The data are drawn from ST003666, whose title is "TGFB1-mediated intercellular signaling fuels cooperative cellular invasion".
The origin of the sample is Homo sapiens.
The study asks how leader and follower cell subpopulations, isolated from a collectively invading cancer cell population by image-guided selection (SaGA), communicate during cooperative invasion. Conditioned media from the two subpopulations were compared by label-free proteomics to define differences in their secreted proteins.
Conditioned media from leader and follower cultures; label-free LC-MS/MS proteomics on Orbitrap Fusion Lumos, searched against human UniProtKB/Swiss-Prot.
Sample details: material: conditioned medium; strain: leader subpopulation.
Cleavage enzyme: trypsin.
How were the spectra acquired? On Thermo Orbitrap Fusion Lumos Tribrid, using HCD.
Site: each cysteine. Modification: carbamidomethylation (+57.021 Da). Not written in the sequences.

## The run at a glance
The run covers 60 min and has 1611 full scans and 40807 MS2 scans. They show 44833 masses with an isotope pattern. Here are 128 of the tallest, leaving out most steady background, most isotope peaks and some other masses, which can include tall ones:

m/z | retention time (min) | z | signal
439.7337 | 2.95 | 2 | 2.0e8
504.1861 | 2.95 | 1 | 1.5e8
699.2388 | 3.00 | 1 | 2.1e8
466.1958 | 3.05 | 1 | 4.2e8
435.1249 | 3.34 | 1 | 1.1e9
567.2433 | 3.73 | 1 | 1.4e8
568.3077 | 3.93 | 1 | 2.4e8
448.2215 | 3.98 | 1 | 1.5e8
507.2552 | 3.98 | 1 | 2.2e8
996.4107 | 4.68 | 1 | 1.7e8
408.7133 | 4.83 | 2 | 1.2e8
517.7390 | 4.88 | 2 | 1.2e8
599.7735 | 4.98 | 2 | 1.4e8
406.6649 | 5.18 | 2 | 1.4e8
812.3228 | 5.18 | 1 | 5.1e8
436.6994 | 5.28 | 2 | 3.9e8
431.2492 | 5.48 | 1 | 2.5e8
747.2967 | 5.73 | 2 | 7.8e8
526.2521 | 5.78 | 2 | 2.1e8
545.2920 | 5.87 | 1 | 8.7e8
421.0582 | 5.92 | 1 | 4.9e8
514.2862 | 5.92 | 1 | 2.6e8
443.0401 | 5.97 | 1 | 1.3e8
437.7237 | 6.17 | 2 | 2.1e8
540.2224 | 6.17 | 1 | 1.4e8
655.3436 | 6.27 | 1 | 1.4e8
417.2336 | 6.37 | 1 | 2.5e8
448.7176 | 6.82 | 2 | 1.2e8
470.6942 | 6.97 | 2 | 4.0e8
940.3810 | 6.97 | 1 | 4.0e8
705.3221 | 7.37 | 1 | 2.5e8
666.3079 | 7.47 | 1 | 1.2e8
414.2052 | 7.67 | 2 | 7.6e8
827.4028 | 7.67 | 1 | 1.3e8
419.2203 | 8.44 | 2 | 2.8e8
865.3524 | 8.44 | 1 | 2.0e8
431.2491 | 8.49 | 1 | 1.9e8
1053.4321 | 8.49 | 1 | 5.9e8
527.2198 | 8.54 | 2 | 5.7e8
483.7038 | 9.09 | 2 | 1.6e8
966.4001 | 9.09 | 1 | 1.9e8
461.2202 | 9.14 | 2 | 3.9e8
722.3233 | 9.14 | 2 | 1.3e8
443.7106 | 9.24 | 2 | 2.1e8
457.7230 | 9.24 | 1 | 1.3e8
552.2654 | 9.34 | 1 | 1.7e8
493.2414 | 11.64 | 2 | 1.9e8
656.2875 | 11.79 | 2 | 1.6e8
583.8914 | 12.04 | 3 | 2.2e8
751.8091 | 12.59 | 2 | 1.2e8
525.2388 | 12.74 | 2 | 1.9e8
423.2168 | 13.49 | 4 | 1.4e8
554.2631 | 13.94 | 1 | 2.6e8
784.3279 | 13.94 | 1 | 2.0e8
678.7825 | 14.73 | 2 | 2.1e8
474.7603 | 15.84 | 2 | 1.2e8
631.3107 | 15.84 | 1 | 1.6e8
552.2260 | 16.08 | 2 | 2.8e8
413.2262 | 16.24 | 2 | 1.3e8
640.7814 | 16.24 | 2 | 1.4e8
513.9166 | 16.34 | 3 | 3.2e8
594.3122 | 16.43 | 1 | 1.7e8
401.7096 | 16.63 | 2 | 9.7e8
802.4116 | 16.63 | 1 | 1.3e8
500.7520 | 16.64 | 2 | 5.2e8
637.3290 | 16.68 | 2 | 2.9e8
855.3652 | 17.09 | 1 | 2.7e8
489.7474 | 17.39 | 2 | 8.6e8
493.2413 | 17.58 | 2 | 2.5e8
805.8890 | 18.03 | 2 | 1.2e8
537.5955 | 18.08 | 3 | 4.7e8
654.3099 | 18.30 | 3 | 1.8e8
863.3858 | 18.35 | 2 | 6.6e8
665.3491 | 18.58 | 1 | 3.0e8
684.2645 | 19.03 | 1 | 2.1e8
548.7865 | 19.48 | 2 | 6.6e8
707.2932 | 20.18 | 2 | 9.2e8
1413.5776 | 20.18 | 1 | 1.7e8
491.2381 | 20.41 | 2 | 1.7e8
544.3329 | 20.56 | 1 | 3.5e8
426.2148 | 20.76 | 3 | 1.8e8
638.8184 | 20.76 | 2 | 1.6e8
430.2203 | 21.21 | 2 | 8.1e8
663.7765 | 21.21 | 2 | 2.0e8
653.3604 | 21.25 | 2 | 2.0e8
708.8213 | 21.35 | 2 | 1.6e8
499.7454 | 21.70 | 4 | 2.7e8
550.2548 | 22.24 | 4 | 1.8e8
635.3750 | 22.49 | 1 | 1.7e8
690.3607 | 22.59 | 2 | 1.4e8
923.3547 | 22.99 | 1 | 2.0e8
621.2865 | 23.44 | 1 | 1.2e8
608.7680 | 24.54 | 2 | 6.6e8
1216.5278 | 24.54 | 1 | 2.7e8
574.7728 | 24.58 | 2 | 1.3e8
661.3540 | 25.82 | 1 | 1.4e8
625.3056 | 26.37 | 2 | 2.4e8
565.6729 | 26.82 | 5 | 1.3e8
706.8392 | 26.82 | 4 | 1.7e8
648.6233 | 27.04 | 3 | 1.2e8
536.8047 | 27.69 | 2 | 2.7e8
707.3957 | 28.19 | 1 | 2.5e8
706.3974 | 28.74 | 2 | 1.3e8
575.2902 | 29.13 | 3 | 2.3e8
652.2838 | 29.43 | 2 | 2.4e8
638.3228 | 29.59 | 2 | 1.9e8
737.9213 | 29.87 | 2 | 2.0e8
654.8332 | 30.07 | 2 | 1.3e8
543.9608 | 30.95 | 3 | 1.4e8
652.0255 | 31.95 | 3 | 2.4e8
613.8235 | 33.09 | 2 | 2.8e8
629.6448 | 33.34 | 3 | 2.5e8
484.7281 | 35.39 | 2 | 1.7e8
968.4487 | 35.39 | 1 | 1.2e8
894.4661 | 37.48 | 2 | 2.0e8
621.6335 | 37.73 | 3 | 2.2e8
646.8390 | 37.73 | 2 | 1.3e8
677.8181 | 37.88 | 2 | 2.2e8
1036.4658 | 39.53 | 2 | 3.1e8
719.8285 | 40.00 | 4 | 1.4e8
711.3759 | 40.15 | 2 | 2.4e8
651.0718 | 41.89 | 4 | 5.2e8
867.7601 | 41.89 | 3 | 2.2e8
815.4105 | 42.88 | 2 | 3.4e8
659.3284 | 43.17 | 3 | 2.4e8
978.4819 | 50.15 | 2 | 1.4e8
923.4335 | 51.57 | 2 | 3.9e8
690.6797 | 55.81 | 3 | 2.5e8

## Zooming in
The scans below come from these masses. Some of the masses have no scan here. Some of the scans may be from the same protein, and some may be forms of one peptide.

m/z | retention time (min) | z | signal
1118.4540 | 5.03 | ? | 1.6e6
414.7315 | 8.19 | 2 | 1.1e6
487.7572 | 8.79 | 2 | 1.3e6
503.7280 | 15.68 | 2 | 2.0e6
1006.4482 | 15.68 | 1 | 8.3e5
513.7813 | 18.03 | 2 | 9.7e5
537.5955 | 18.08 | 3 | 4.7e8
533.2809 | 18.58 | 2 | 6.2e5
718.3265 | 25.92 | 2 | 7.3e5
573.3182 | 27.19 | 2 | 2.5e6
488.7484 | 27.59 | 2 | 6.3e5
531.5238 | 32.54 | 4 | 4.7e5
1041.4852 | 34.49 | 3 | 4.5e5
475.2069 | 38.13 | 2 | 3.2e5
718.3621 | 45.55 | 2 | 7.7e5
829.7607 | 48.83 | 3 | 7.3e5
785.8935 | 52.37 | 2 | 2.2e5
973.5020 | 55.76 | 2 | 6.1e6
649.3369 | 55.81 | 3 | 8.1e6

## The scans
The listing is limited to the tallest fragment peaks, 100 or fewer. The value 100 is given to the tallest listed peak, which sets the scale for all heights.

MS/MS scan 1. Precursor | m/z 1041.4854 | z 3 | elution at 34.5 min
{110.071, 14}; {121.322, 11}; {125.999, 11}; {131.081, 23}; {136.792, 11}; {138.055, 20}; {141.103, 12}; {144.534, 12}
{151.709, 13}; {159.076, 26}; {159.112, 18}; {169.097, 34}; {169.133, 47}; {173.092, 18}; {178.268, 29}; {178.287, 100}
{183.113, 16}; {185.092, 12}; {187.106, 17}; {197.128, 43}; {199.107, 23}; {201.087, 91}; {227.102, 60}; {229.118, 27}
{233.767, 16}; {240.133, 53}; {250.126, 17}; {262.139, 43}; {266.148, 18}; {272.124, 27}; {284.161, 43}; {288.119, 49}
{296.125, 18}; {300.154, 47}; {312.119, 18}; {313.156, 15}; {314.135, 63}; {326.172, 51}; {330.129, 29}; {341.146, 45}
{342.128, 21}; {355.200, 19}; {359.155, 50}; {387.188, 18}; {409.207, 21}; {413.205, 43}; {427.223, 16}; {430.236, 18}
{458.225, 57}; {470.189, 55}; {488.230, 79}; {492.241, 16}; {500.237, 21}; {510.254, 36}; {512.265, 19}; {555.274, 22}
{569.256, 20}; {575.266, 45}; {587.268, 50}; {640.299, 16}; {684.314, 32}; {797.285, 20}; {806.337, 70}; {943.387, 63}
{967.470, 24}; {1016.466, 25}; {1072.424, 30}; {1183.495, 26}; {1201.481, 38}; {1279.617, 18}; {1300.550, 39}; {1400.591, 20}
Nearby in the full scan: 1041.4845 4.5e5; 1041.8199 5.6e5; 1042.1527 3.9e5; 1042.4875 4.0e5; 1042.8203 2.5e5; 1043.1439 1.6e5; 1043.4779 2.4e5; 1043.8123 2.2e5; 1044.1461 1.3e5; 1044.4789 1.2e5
First choice: VSAEAEVAPVSPEVTQEVVEEHCASPEDK
Probability correct: 0.90
Runners-up: nothing close
Protein: Microtubule-associated protein 1B (MAP1B, P46821)
Assigned peaks: {"110.071": "H immonium", "159.112": "a2", "169.097": "b2-H2O", "187.106": "b2", "240.133": "b3-H2O", "262.139": "y2", "266.148": "internal PVS-H2O", "272.124": "internal AEA", "284.161": "internal PVS", "288.119": "internal SAE", "296.125": "internal SPE-H2O", "300.154": "internal AEV", "312.119": "internal EAE-H2O", "314.135": "internal SPE", "326.172": "internal PEV", "330.129": "internal EAE", "341.146": "internal TQE-H2O", "342.128": "internal PED", "355.200": "internal APVS", "359.155": "internal TQE", "387.188": "b4", "413.205": "internal VSPE", "458.225": "b5", "488.230": "y4", "510.254": "internal PVSPE", "555.274": "internal PEVTQ", "569.256": "b6-H2O", "575.266": "y5", "587.268": "b6", "806.337": "y7", "943.387": "y8", "1072.424": "y9", "1201.481": "y10", "1300.550": "y11"}

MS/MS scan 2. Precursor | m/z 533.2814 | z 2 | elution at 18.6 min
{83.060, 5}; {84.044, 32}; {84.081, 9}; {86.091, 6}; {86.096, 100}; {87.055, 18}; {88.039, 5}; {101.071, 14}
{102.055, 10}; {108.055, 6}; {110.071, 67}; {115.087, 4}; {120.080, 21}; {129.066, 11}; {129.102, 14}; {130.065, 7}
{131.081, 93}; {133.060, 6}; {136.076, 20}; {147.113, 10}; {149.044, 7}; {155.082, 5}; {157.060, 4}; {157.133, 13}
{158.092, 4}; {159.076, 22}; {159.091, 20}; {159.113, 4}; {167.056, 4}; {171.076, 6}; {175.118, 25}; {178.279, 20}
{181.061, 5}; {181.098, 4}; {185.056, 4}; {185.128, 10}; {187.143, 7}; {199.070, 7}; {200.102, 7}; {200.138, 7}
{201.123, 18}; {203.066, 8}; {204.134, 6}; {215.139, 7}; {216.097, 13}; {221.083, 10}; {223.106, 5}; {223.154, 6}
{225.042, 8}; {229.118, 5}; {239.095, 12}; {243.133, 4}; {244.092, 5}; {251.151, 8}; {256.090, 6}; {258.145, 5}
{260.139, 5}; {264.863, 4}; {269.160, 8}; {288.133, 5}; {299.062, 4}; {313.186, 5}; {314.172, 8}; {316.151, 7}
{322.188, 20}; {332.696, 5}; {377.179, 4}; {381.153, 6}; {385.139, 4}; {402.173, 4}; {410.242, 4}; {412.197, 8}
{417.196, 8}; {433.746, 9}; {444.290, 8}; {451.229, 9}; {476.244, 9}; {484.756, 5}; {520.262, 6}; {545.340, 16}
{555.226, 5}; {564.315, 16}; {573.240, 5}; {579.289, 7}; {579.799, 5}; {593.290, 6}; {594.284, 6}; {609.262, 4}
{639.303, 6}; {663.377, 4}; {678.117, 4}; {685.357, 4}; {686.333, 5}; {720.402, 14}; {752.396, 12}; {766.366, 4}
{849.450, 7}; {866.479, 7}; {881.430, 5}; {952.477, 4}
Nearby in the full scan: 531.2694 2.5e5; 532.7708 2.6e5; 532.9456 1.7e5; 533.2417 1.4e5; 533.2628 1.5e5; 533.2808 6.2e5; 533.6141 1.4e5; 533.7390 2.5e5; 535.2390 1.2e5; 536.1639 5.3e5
First choice: LAELYVSDR
Probability correct: 0.95
Runners-up: nothing close
Protein: Asparagine--tRNA ligase, cytoplasmic (NARS1, O43776)
Assigned peaks: {"84.044": "E-H2O immonium", "86.096": "L/I immonium", "88.039": "D immonium", "102.055": "E immonium", "136.076": "Y immonium", "157.133": "a2", "158.092": "y1-NH3", "175.118": "y1", "185.128": "b2", "314.172": "b3", "377.179": "y3", "476.244": "y4", "639.303": "y5", "752.396": "y6", "881.430": "y7", "952.477": "y8"}

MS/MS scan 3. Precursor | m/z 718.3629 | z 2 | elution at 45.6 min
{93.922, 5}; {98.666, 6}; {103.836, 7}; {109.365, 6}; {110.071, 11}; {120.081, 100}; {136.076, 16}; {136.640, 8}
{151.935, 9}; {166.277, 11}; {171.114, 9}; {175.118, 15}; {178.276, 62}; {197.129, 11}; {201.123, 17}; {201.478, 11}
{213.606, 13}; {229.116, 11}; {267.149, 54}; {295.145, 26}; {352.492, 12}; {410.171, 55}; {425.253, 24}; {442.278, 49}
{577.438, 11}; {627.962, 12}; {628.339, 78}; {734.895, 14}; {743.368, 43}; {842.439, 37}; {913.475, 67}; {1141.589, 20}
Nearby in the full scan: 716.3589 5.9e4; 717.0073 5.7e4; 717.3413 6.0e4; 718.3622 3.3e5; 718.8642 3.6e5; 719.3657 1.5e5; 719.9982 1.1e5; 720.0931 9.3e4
First choice: FFDIAVDGEPLGR
Probability correct: 0.99
Runners-up: nothing close
Protein: Peptidyl-prolyl cis-trans isomerase A (PPIA, P62937)
Assigned peaks: {"120.081": "F immonium", "171.114": "internal AV", "175.118": "y1", "267.149": "a2", "295.145": "b2", "410.171": "b3", "425.253": "y4-NH3", "442.278": "y4", "628.339": "y6", "743.368": "y7", "842.439": "y8", "913.475": "y9", "1141.589": "y11"}

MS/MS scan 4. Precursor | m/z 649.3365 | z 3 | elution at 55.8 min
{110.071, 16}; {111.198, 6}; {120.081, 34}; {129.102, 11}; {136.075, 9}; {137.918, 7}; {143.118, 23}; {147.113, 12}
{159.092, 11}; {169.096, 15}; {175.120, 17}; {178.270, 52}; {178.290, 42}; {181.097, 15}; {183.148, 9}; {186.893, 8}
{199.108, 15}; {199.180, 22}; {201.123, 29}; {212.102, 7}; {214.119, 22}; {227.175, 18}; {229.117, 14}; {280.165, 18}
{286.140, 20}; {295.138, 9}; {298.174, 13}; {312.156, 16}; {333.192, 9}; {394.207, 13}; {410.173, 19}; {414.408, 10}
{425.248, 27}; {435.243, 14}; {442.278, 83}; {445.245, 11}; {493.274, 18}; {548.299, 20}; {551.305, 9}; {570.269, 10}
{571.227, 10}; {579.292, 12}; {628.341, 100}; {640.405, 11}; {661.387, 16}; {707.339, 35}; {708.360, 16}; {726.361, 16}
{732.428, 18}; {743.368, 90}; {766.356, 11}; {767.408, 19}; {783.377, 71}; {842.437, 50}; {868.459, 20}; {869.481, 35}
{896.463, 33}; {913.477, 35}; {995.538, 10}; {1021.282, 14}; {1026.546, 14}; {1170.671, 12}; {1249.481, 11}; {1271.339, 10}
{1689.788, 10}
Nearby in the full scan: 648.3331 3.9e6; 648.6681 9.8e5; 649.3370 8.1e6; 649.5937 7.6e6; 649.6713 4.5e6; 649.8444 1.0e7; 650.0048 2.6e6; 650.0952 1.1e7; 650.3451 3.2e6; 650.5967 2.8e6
Against scan 3, the neutral mass is about 510.28 Da heavier. The peaks in common include that scan's y1, y4, y6, y7, y8 and y9.
First choice: VNPTVFFDIAVDGEPLGR
Probability correct: 0.90
Runners-up: nothing close
Protein: Peptidyl-prolyl cis-trans isomerase A (PPIA, P62937)
Assigned peaks: {"120.081": "F immonium", "175.120": "y1", "214.119": "b2", "280.165": "internal PTV-H2O", "286.140": "internal AVD", "298.174": "internal PTV", "394.207": "b4-H2O", "410.173": "internal FFD", "425.248": "y4-NH3", "442.278": "y4", "445.245": "internal PTVF", "493.274": "b5-H2O", "628.341": "y6", "707.339": "internal PTVFFD", "743.368": "y7", "842.437": "y8", "913.477": "y9"}
Probable second peptide in the scan: VIHDNFGIVEGLMTTVHAITATQK [z=4] - y1 147.113, b5 579.292, y6 661.387, b6 726.361, y7 732.428, b7 783.377, y8 869.481, b8 896.463, b9 995.538

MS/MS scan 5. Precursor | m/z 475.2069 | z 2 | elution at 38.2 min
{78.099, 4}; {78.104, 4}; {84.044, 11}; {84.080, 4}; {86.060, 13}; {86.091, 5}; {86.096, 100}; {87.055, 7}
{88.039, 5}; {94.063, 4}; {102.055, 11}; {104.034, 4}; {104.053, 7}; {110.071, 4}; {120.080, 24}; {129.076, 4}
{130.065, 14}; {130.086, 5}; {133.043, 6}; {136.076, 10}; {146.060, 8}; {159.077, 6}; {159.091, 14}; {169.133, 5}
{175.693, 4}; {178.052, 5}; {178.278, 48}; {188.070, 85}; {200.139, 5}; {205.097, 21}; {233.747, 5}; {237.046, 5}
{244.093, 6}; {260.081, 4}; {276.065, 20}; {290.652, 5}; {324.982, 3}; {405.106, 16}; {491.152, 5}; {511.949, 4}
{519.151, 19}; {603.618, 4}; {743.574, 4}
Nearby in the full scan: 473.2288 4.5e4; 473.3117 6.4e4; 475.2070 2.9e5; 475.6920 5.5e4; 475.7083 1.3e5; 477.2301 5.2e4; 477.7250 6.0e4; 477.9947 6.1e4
First choice: CDENILW
Probability correct: 0.85
Runners-up: other (0.15)
Protein: Pyruvate kinase PKM (PKM, P14618)
Assigned peaks: {"84.044": "E-H2O immonium", "86.096": "L/I immonium", "87.055": "N immonium", "88.039": "D immonium", "102.055": "E immonium", "133.043": "a1", "159.091": "W immonium", "205.097": "y1", "276.065": "b2", "405.106": "b3", "491.152": "a4", "519.151": "b4"}

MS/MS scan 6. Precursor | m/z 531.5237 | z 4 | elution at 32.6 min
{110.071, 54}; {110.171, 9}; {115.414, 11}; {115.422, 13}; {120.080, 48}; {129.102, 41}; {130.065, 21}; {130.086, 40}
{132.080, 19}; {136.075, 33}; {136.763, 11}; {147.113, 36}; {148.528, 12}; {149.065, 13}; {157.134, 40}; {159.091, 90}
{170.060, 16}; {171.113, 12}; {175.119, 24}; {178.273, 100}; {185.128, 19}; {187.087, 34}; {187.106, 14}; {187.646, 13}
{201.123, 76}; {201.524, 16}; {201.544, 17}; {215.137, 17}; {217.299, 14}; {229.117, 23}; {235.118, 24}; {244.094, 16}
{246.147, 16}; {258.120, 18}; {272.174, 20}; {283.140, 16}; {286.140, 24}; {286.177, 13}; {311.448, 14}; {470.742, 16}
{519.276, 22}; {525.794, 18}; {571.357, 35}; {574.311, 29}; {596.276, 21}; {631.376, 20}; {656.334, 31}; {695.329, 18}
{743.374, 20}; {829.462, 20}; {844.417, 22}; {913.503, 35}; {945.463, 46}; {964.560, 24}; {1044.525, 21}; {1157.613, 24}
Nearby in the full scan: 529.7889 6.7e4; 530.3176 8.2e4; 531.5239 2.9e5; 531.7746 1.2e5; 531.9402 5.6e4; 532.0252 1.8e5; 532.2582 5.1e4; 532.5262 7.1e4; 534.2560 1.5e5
First choice: LAWLDEHTLVTTSHDASVK
Probability correct: 0.99
Runners-up: nothing close
Protein: WD repeat-containing protein 1 (WDR1, O75083)
Assigned peaks: {"110.071": "H immonium", "129.102": "y1-H2O", "130.086": "y1-NH3", "147.113": "y1", "157.134": "a2", "159.091": "W immonium", "185.128": "b2", "519.276": "y5", "656.334": "y6", "743.374": "y7", "844.417": "y8", "945.463": "y9", "1044.525": "y10", "1157.613": "y11"}

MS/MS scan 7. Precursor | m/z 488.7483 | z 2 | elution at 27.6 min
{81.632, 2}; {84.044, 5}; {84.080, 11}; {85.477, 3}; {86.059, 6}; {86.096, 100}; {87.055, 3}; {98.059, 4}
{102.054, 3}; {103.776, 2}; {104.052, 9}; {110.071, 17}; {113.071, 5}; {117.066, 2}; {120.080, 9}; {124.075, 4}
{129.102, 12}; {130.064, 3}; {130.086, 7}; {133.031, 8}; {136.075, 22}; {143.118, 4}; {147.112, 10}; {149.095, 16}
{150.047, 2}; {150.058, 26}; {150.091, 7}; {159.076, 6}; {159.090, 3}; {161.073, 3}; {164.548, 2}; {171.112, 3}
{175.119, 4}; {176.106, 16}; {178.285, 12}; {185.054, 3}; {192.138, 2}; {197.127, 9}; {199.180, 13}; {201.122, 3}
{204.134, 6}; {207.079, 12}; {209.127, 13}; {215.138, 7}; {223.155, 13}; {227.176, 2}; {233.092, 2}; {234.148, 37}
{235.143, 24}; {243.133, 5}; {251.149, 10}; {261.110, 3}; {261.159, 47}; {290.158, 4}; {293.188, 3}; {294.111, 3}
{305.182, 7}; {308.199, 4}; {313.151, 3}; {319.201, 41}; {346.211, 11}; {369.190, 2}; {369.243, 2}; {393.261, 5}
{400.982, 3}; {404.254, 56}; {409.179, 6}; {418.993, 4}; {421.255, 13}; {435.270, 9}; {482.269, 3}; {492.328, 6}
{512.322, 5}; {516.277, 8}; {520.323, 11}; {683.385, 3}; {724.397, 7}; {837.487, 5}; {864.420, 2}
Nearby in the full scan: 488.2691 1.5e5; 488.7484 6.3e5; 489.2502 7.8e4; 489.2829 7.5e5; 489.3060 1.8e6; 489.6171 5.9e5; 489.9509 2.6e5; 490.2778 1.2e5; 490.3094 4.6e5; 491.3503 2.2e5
First choice: HIGLVYSGM
Probability correct: 0.75
Runners-up: other (0.25)
Protein: Proteasome subunit alpha type-2 (PSMA2, P25787), if the peptide is right
Assigned peaks: {"86.096": "L/I immonium", "104.052": "M immonium", "110.071": "H immonium", "136.075": "Y immonium", "150.058": "y1", "207.079": "y2", "223.155": "a2", "251.149": "b2", "290.158": "b3-H2O", "294.111": "y3", "393.261": "a4", "421.255": "b4", "492.328": "a5", "520.323": "b5", "683.385": "b6"}

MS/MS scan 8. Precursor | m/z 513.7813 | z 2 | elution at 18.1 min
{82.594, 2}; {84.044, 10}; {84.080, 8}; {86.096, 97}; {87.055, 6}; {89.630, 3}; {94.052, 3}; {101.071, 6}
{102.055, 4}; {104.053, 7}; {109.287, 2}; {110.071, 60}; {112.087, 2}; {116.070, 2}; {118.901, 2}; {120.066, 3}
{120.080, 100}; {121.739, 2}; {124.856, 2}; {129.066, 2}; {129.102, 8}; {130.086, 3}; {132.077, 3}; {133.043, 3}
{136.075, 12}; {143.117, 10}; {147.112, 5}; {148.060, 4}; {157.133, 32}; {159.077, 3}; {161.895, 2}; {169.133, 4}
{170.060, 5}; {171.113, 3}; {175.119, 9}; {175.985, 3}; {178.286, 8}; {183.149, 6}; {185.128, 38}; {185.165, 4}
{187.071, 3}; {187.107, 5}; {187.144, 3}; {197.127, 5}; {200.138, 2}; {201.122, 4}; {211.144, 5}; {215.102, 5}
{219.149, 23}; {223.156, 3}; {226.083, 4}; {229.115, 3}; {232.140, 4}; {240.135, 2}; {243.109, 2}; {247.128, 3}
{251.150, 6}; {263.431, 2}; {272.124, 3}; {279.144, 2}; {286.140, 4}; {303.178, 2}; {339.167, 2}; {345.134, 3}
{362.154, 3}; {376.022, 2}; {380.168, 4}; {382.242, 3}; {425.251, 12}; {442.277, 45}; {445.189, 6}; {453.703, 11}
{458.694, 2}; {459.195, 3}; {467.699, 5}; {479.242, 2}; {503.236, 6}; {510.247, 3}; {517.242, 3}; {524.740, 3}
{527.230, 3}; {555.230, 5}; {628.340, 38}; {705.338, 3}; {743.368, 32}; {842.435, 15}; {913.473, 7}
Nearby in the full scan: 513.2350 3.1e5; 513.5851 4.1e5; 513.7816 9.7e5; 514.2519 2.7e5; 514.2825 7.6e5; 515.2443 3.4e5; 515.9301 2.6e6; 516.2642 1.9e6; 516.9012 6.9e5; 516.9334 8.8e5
Compared with scan 3, this peptide measures about 409.16 Da lighter. The peaks in common include scan 3's y1, y4, y6, y7, y8 and y9.
First choice: IAVDGEPLGR
Probability correct: 0.99
Runners-up: nothing close
Protein: Peptidyl-prolyl cis-trans isomerase A (PPIA, P62937)
Assigned peaks: {"84.044": "E-H2O immonium", "86.096": "L/I immonium", "102.055": "E immonium", "112.087": "R-NH3 immonium", "143.117": "internal AV-CO", "157.133": "a2", "159.077": "internal GE-CO", "171.113": "internal AV", "175.119": "y1", "183.149": "internal PL-CO", "185.128": "b2", "187.071": "internal GE", "187.107": "internal VD-CO", "211.144": "internal PL", "215.102": "internal VD", "232.140": "y2", "272.124": "internal VDG", "286.140": "internal AVD", "425.251": "y4-NH3", "442.277": "y4", "628.340": "y6", "743.368": "y7", "842.435": "y8", "913.473": "y9"}

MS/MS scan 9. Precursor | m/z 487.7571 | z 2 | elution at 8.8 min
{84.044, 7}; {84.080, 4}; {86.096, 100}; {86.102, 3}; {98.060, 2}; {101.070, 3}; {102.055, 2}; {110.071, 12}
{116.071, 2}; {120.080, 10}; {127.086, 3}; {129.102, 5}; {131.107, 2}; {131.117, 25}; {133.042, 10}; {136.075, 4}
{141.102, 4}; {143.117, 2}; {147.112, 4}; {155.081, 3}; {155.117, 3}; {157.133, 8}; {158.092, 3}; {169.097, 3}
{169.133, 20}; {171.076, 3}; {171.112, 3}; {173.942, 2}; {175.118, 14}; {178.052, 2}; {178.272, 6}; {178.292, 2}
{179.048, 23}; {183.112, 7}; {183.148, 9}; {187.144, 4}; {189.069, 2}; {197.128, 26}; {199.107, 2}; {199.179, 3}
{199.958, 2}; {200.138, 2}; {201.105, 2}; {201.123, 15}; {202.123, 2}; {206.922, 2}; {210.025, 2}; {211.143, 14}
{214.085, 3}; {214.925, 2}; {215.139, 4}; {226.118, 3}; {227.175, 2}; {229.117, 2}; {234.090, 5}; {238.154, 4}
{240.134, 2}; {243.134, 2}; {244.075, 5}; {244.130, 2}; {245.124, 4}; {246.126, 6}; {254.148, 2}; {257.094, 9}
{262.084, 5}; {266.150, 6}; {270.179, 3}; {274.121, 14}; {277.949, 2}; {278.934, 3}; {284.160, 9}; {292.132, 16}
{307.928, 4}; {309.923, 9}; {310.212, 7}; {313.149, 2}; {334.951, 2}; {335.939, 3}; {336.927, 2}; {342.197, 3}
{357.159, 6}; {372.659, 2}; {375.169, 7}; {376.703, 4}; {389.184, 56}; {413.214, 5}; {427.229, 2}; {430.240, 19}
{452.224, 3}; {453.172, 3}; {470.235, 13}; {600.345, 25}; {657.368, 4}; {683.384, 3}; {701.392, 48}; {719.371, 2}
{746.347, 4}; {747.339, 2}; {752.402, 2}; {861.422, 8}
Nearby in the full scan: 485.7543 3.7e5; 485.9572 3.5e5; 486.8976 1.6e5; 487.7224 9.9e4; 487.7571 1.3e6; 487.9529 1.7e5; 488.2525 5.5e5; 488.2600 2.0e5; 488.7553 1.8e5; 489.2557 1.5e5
First choice: ICTIGPASR
Probability correct: 0.99
Runners-up: nothing close
Protein: Pyruvate kinase PKM (PKM, P14618)
Assigned peaks: {"86.096": "L/I immonium", "133.042": "C(cam) immonium", "158.092": "y1-NH3", "175.118": "y1", "226.118": "internal GPA", "245.124": "y2-NH3", "246.126": "a2", "274.121": "b2", "313.149": "internal GPAS", "342.197": "y7-H2O++", "357.159": "b3-H2O", "375.169": "b3", "413.214": "y4-NH3", "430.240": "y4", "600.345": "y6", "683.384": "y7-H2O", "701.392": "y7", "861.422": "y8"}

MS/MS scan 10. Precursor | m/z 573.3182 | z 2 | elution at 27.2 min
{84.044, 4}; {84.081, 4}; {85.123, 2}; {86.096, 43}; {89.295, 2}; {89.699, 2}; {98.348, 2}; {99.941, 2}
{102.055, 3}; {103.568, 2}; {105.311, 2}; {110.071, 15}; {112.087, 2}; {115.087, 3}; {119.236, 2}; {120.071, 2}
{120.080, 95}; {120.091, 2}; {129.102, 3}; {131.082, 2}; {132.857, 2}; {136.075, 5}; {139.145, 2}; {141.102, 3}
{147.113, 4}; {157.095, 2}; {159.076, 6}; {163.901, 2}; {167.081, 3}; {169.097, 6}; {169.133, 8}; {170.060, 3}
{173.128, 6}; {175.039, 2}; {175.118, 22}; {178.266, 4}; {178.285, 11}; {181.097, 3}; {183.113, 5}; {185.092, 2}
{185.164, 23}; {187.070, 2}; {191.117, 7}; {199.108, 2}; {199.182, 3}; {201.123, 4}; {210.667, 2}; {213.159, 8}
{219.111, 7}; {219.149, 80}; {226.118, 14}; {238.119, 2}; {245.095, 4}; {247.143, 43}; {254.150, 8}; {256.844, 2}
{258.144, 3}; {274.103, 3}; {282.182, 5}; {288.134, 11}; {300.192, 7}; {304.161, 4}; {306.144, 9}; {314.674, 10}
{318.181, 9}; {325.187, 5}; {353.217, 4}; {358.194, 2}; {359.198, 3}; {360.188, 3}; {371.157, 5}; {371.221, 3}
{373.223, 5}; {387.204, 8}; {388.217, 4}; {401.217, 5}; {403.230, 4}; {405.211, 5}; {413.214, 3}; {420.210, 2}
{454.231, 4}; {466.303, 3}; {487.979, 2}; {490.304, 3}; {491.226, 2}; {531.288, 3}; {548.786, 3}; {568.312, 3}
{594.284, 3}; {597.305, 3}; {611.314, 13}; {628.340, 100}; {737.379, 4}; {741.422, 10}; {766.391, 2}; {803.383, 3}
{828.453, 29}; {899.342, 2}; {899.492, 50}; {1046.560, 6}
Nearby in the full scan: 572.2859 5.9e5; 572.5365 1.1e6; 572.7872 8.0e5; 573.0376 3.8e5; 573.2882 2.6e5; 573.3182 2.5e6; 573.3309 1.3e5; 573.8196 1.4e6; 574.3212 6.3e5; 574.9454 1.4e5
First choice: VFASLPQVER
Probability correct: 0.99
Runners-up: nothing close
Protein: WD repeat-containing protein 1 (WDR1, O75083)
Assigned peaks: {"84.044": "E-H2O immonium", "86.096": "L/I immonium", "102.055": "E immonium", "112.087": "R-NH3 immonium", "120.080": "F immonium", "131.082": "internal AS-CO", "159.076": "internal AS", "173.128": "internal SL-CO", "175.118": "y1", "183.113": "internal SL-H2O", "191.117": "internal FA-CO", "201.123": "internal SL", "219.111": "internal FA", "219.149": "a2", "226.118": "internal PQ", "247.143": "b2", "288.134": "internal FAS-H2O", "304.161": "y2", "306.144": "internal FAS", "314.674": "y5++", "318.181": "b3", "325.187": "internal PQV", "387.204": "b4-H2O", "403.230": "y3", "405.211": "b4", "454.231": "internal PQVE", "531.288": "y4", "611.314": "y5-NH3", "628.340": "y5", "741.422": "y6", "828.453": "y7", "899.492": "y8", "1046.560": "y9"}

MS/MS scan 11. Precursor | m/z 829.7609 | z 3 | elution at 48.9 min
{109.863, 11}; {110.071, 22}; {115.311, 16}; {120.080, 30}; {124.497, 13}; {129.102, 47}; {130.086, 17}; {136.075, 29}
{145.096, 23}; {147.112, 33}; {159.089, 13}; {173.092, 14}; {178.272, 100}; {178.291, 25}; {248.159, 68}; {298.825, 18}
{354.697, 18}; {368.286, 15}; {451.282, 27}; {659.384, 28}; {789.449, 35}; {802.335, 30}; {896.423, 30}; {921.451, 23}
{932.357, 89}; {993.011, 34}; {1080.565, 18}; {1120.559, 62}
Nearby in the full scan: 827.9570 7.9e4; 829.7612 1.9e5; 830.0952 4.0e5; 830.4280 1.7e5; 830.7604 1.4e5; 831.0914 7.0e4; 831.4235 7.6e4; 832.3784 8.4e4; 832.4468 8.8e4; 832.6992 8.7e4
First choice: TATESFASDPILYRPVAVALDTK plus a sodium ion in place of a proton (+21.982 Da), site not determined
Probability correct: 0.40
Runners-up: other (0.60)
Protein: Pyruvate kinase PKM (PKM, P14618), if the peptide is right
Assigned peaks: {"120.080": "F immonium", "129.102": "y1-H2O", "130.086": "y1-NH3", "136.075": "Y immonium", "145.096": "a2", "147.112": "y1", "173.092": "b2", "248.159": "y2", "921.451": "b17++", "932.357": "b9", "1120.559": "b21++"}

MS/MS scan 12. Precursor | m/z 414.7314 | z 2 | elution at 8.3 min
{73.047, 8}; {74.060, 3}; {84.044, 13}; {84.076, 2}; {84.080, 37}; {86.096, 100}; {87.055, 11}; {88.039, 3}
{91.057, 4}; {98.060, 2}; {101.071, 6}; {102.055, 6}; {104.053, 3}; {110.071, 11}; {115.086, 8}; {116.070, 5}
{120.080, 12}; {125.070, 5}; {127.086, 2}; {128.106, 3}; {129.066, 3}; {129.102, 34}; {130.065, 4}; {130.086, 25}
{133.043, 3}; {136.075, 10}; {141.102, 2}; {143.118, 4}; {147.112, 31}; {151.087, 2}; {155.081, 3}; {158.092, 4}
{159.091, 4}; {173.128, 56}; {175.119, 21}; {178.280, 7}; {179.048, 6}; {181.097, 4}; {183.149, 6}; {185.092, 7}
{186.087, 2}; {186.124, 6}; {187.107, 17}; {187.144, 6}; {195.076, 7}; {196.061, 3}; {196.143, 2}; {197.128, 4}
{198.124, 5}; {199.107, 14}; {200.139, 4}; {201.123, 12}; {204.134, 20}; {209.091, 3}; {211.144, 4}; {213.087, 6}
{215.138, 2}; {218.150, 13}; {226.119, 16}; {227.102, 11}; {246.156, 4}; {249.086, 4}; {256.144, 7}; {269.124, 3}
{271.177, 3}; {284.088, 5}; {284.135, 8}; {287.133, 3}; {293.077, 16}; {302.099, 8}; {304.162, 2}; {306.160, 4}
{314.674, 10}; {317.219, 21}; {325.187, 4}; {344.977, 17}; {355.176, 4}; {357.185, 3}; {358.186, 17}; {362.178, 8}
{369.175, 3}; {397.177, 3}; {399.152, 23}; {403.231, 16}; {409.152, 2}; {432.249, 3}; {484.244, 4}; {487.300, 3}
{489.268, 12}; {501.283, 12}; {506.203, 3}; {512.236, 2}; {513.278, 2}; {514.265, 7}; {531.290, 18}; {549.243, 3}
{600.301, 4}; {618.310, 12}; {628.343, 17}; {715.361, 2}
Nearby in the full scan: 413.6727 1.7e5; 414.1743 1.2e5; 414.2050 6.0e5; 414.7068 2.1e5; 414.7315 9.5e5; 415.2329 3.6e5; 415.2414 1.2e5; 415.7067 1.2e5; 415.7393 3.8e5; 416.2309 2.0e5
Relative to scan 10, the neutral mass is about 317.17 Da lighter. The peaks in common include that scan's y1, y2, y3, y4, y5 and y5++.
First choice: SLPQVER
Probability correct: 0.95
Runners-up: nothing close
Protein: WD repeat-containing protein 1 (WDR1, O75083)
Assigned peaks: {"84.044": "E-H2O immonium", "86.096": "L/I immonium", "101.071": "Q immonium", "102.055": "E immonium", "158.092": "y1-NH3", "173.128": "a2", "175.119": "y1", "201.123": "b2", "287.133": "y2-NH3", "304.162": "y2", "306.160": "y5-NH3++", "314.674": "y5++", "325.187": "internal PQV", "403.231": "y3", "513.278": "y4-H2O", "514.265": "y4-NH3", "531.290": "y4", "628.343": "y5"}

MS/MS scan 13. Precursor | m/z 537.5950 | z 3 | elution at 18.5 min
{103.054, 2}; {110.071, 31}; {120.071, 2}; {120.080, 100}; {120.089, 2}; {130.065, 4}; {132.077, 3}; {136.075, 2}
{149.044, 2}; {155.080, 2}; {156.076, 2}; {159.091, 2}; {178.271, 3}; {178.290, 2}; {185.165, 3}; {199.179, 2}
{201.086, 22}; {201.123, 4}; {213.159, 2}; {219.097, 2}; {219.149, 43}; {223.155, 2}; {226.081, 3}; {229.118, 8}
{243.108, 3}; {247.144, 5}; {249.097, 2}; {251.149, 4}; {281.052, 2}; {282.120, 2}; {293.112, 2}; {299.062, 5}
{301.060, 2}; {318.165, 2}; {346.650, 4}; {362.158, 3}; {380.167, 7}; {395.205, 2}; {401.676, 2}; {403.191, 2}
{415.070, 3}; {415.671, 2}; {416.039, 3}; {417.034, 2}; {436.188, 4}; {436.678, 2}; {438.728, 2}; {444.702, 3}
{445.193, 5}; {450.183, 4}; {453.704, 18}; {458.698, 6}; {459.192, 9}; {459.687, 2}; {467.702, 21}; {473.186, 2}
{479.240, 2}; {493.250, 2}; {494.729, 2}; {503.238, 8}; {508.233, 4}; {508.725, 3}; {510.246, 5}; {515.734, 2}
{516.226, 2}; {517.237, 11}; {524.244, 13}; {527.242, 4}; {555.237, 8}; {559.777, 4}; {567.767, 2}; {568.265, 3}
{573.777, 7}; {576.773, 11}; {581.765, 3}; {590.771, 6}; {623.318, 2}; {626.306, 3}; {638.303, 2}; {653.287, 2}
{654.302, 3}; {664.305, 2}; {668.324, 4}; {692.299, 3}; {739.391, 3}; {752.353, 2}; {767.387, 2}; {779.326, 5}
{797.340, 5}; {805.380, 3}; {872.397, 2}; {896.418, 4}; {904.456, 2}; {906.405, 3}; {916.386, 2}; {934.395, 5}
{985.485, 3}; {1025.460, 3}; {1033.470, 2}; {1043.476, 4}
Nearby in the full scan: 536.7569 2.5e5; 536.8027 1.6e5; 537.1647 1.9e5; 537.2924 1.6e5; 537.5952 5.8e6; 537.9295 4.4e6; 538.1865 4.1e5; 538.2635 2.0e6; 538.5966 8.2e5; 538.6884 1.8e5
First choice: unassigned

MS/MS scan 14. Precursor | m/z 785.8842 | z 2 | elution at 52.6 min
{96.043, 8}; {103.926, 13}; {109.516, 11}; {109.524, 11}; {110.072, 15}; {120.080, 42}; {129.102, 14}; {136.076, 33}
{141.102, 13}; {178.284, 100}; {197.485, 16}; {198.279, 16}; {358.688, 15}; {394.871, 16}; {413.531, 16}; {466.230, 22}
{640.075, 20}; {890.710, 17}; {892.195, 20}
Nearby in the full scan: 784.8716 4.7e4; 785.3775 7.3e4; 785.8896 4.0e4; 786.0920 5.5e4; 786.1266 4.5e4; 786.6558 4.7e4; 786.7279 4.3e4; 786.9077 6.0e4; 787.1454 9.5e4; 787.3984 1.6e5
First choice: no confident match

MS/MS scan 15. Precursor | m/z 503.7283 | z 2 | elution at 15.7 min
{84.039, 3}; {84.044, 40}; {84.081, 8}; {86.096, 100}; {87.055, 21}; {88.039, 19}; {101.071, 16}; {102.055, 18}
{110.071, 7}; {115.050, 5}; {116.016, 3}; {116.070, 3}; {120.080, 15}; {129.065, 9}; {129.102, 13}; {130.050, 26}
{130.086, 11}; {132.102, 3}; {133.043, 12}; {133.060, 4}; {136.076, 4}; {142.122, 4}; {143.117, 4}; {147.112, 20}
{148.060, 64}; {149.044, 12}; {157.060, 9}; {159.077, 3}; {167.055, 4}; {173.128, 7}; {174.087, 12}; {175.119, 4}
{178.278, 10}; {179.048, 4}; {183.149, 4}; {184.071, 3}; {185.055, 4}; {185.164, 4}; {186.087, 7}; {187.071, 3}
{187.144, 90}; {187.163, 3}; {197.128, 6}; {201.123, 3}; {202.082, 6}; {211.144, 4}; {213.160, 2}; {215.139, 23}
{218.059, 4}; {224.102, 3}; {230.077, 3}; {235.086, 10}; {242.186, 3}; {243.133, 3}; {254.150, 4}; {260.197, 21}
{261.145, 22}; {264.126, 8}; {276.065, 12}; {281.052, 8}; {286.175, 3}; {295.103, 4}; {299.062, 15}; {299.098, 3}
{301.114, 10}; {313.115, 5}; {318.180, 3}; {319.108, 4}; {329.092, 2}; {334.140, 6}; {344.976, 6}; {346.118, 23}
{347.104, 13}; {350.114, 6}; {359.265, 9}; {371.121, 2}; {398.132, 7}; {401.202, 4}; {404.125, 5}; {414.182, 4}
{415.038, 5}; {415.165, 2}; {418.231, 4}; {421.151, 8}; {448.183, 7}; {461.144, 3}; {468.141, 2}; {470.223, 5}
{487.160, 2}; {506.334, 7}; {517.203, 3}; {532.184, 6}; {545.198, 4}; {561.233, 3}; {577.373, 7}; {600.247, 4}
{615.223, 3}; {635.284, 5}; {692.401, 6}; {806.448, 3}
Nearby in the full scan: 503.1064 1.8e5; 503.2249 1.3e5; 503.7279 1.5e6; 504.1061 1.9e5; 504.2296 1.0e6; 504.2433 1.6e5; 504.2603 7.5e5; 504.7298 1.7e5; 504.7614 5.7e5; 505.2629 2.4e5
First choice: TIADCGQLE
Probability correct: 0.99
Runners-up: nothing close
Protein: Peptidyl-prolyl cis-trans isomerase A (PPIA, P62937)
Assigned peaks: {"84.044": "E-H2O immonium", "86.096": "L/I immonium", "88.039": "D immonium", "101.071": "Q immonium", "102.055": "E immonium", "130.050": "y1-H2O", "133.043": "C(cam) immonium", "148.060": "y1", "187.144": "a2", "197.128": "b2-H2O", "215.139": "b2", "243.133": "y2-H2O", "261.145": "y2", "286.175": "b3", "346.118": "internal CGQ", "401.202": "b4", "404.125": "internal ADCG", "461.144": "internal DCGQ", "561.233": "b5", "600.247": "b6-H2O"}

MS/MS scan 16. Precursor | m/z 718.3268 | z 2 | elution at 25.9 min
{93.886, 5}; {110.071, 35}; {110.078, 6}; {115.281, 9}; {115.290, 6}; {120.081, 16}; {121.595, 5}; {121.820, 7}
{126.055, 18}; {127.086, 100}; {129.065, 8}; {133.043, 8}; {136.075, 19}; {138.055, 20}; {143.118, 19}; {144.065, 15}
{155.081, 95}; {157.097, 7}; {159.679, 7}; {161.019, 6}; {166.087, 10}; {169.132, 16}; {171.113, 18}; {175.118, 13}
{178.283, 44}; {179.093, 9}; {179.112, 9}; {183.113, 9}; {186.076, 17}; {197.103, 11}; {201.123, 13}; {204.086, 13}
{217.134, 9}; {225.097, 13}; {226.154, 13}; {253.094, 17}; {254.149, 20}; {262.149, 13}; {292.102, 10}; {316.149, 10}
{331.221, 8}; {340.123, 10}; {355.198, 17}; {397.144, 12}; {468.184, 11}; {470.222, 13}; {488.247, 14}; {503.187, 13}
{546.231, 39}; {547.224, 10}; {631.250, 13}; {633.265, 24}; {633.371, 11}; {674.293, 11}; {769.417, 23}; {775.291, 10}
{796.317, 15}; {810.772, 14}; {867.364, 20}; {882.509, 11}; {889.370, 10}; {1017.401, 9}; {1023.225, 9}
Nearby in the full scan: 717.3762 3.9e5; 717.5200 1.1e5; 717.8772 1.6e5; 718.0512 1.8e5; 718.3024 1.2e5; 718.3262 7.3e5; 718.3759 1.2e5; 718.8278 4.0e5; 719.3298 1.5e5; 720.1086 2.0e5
First choice: GPVTDVAYSHDGAF
Probability correct: 0.99
Runners-up: nothing close
Protein: WD repeat-containing protein 1 (WDR1, O75083)
Assigned peaks: {"110.071": "H immonium", "120.081": "F immonium", "127.086": "a2", "129.065": "internal GA", "136.075": "Y immonium", "143.118": "internal VA-CO", "155.081": "b2", "166.087": "y1", "171.113": "internal VA", "183.113": "internal VT-H2O", "197.103": "internal SH-CO", "201.123": "internal VT", "225.097": "internal SH", "226.154": "a3", "253.094": "internal HD", "254.149": "b3", "316.149": "internal VTD", "340.123": "internal SHD", "355.198": "b4", "397.144": "internal SHDG", "470.222": "b5", "503.187": "internal YSHD", "546.231": "y5", "633.265": "y6", "796.317": "y7", "867.364": "y8"}

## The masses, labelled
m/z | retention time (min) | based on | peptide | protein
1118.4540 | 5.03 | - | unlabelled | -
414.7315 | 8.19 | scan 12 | SLPQVER | WDR1
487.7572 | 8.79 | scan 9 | ICTIGPASR | PKM
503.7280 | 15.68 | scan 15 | TIADCGQLE | PPIA
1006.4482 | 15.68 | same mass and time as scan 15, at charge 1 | TIADCGQLE | PPIA
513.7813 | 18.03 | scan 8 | IAVDGEPLGR | PPIA
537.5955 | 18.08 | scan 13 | unlabelled | -
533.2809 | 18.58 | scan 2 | LAELYVSDR | NARS1
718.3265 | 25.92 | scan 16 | GPVTDVAYSHDGAF | WDR1
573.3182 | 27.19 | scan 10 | VFASLPQVER | WDR1
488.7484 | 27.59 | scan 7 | HIGLVYSGM (uncertain) | PSMA2, if the peptide is right
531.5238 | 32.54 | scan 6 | LAWLDEHTLVTTSHDASVK | WDR1
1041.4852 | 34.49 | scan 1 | VSAEAEVAPVSPEVTQEVVEEHCASPEDK | MAP1B
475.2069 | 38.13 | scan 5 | CDENILW | PKM
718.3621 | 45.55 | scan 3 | FFDIAVDGEPLGR | PPIA
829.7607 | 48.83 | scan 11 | TATESFASDPILYRPVAVALDTK + a sodium ion in place of a proton (+21.982 Da) (site open) (only a guess) | PKM, if the peptide is right
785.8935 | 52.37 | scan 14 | unlabelled | -
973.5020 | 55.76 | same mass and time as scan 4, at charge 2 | VNPTVFFDIAVDGEPLGR | PPIA
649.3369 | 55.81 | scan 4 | VNPTVFFDIAVDGEPLGR | PPIA

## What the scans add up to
- Scans 3, 4, 8 and 15: 4 peptides of Peptidyl-prolyl cis-trans isomerase A (PPIA, P62937). These scans cover residues 2-19 and 157-165 of its 165 residues.
- Scans 5 and 9: 2 peptides of Pyruvate kinase PKM (PKM, P14618). These scans cover residues 48-56 and 152-158 of its 531 residues. Scan 11 may belong here too.
- Scans 6, 10, 12 and 16: 4 peptides of WD repeat-containing protein 1 (WDR1, O75083). These scans cover residues 8-17, 490-503 and 582-600 of its 606 residues.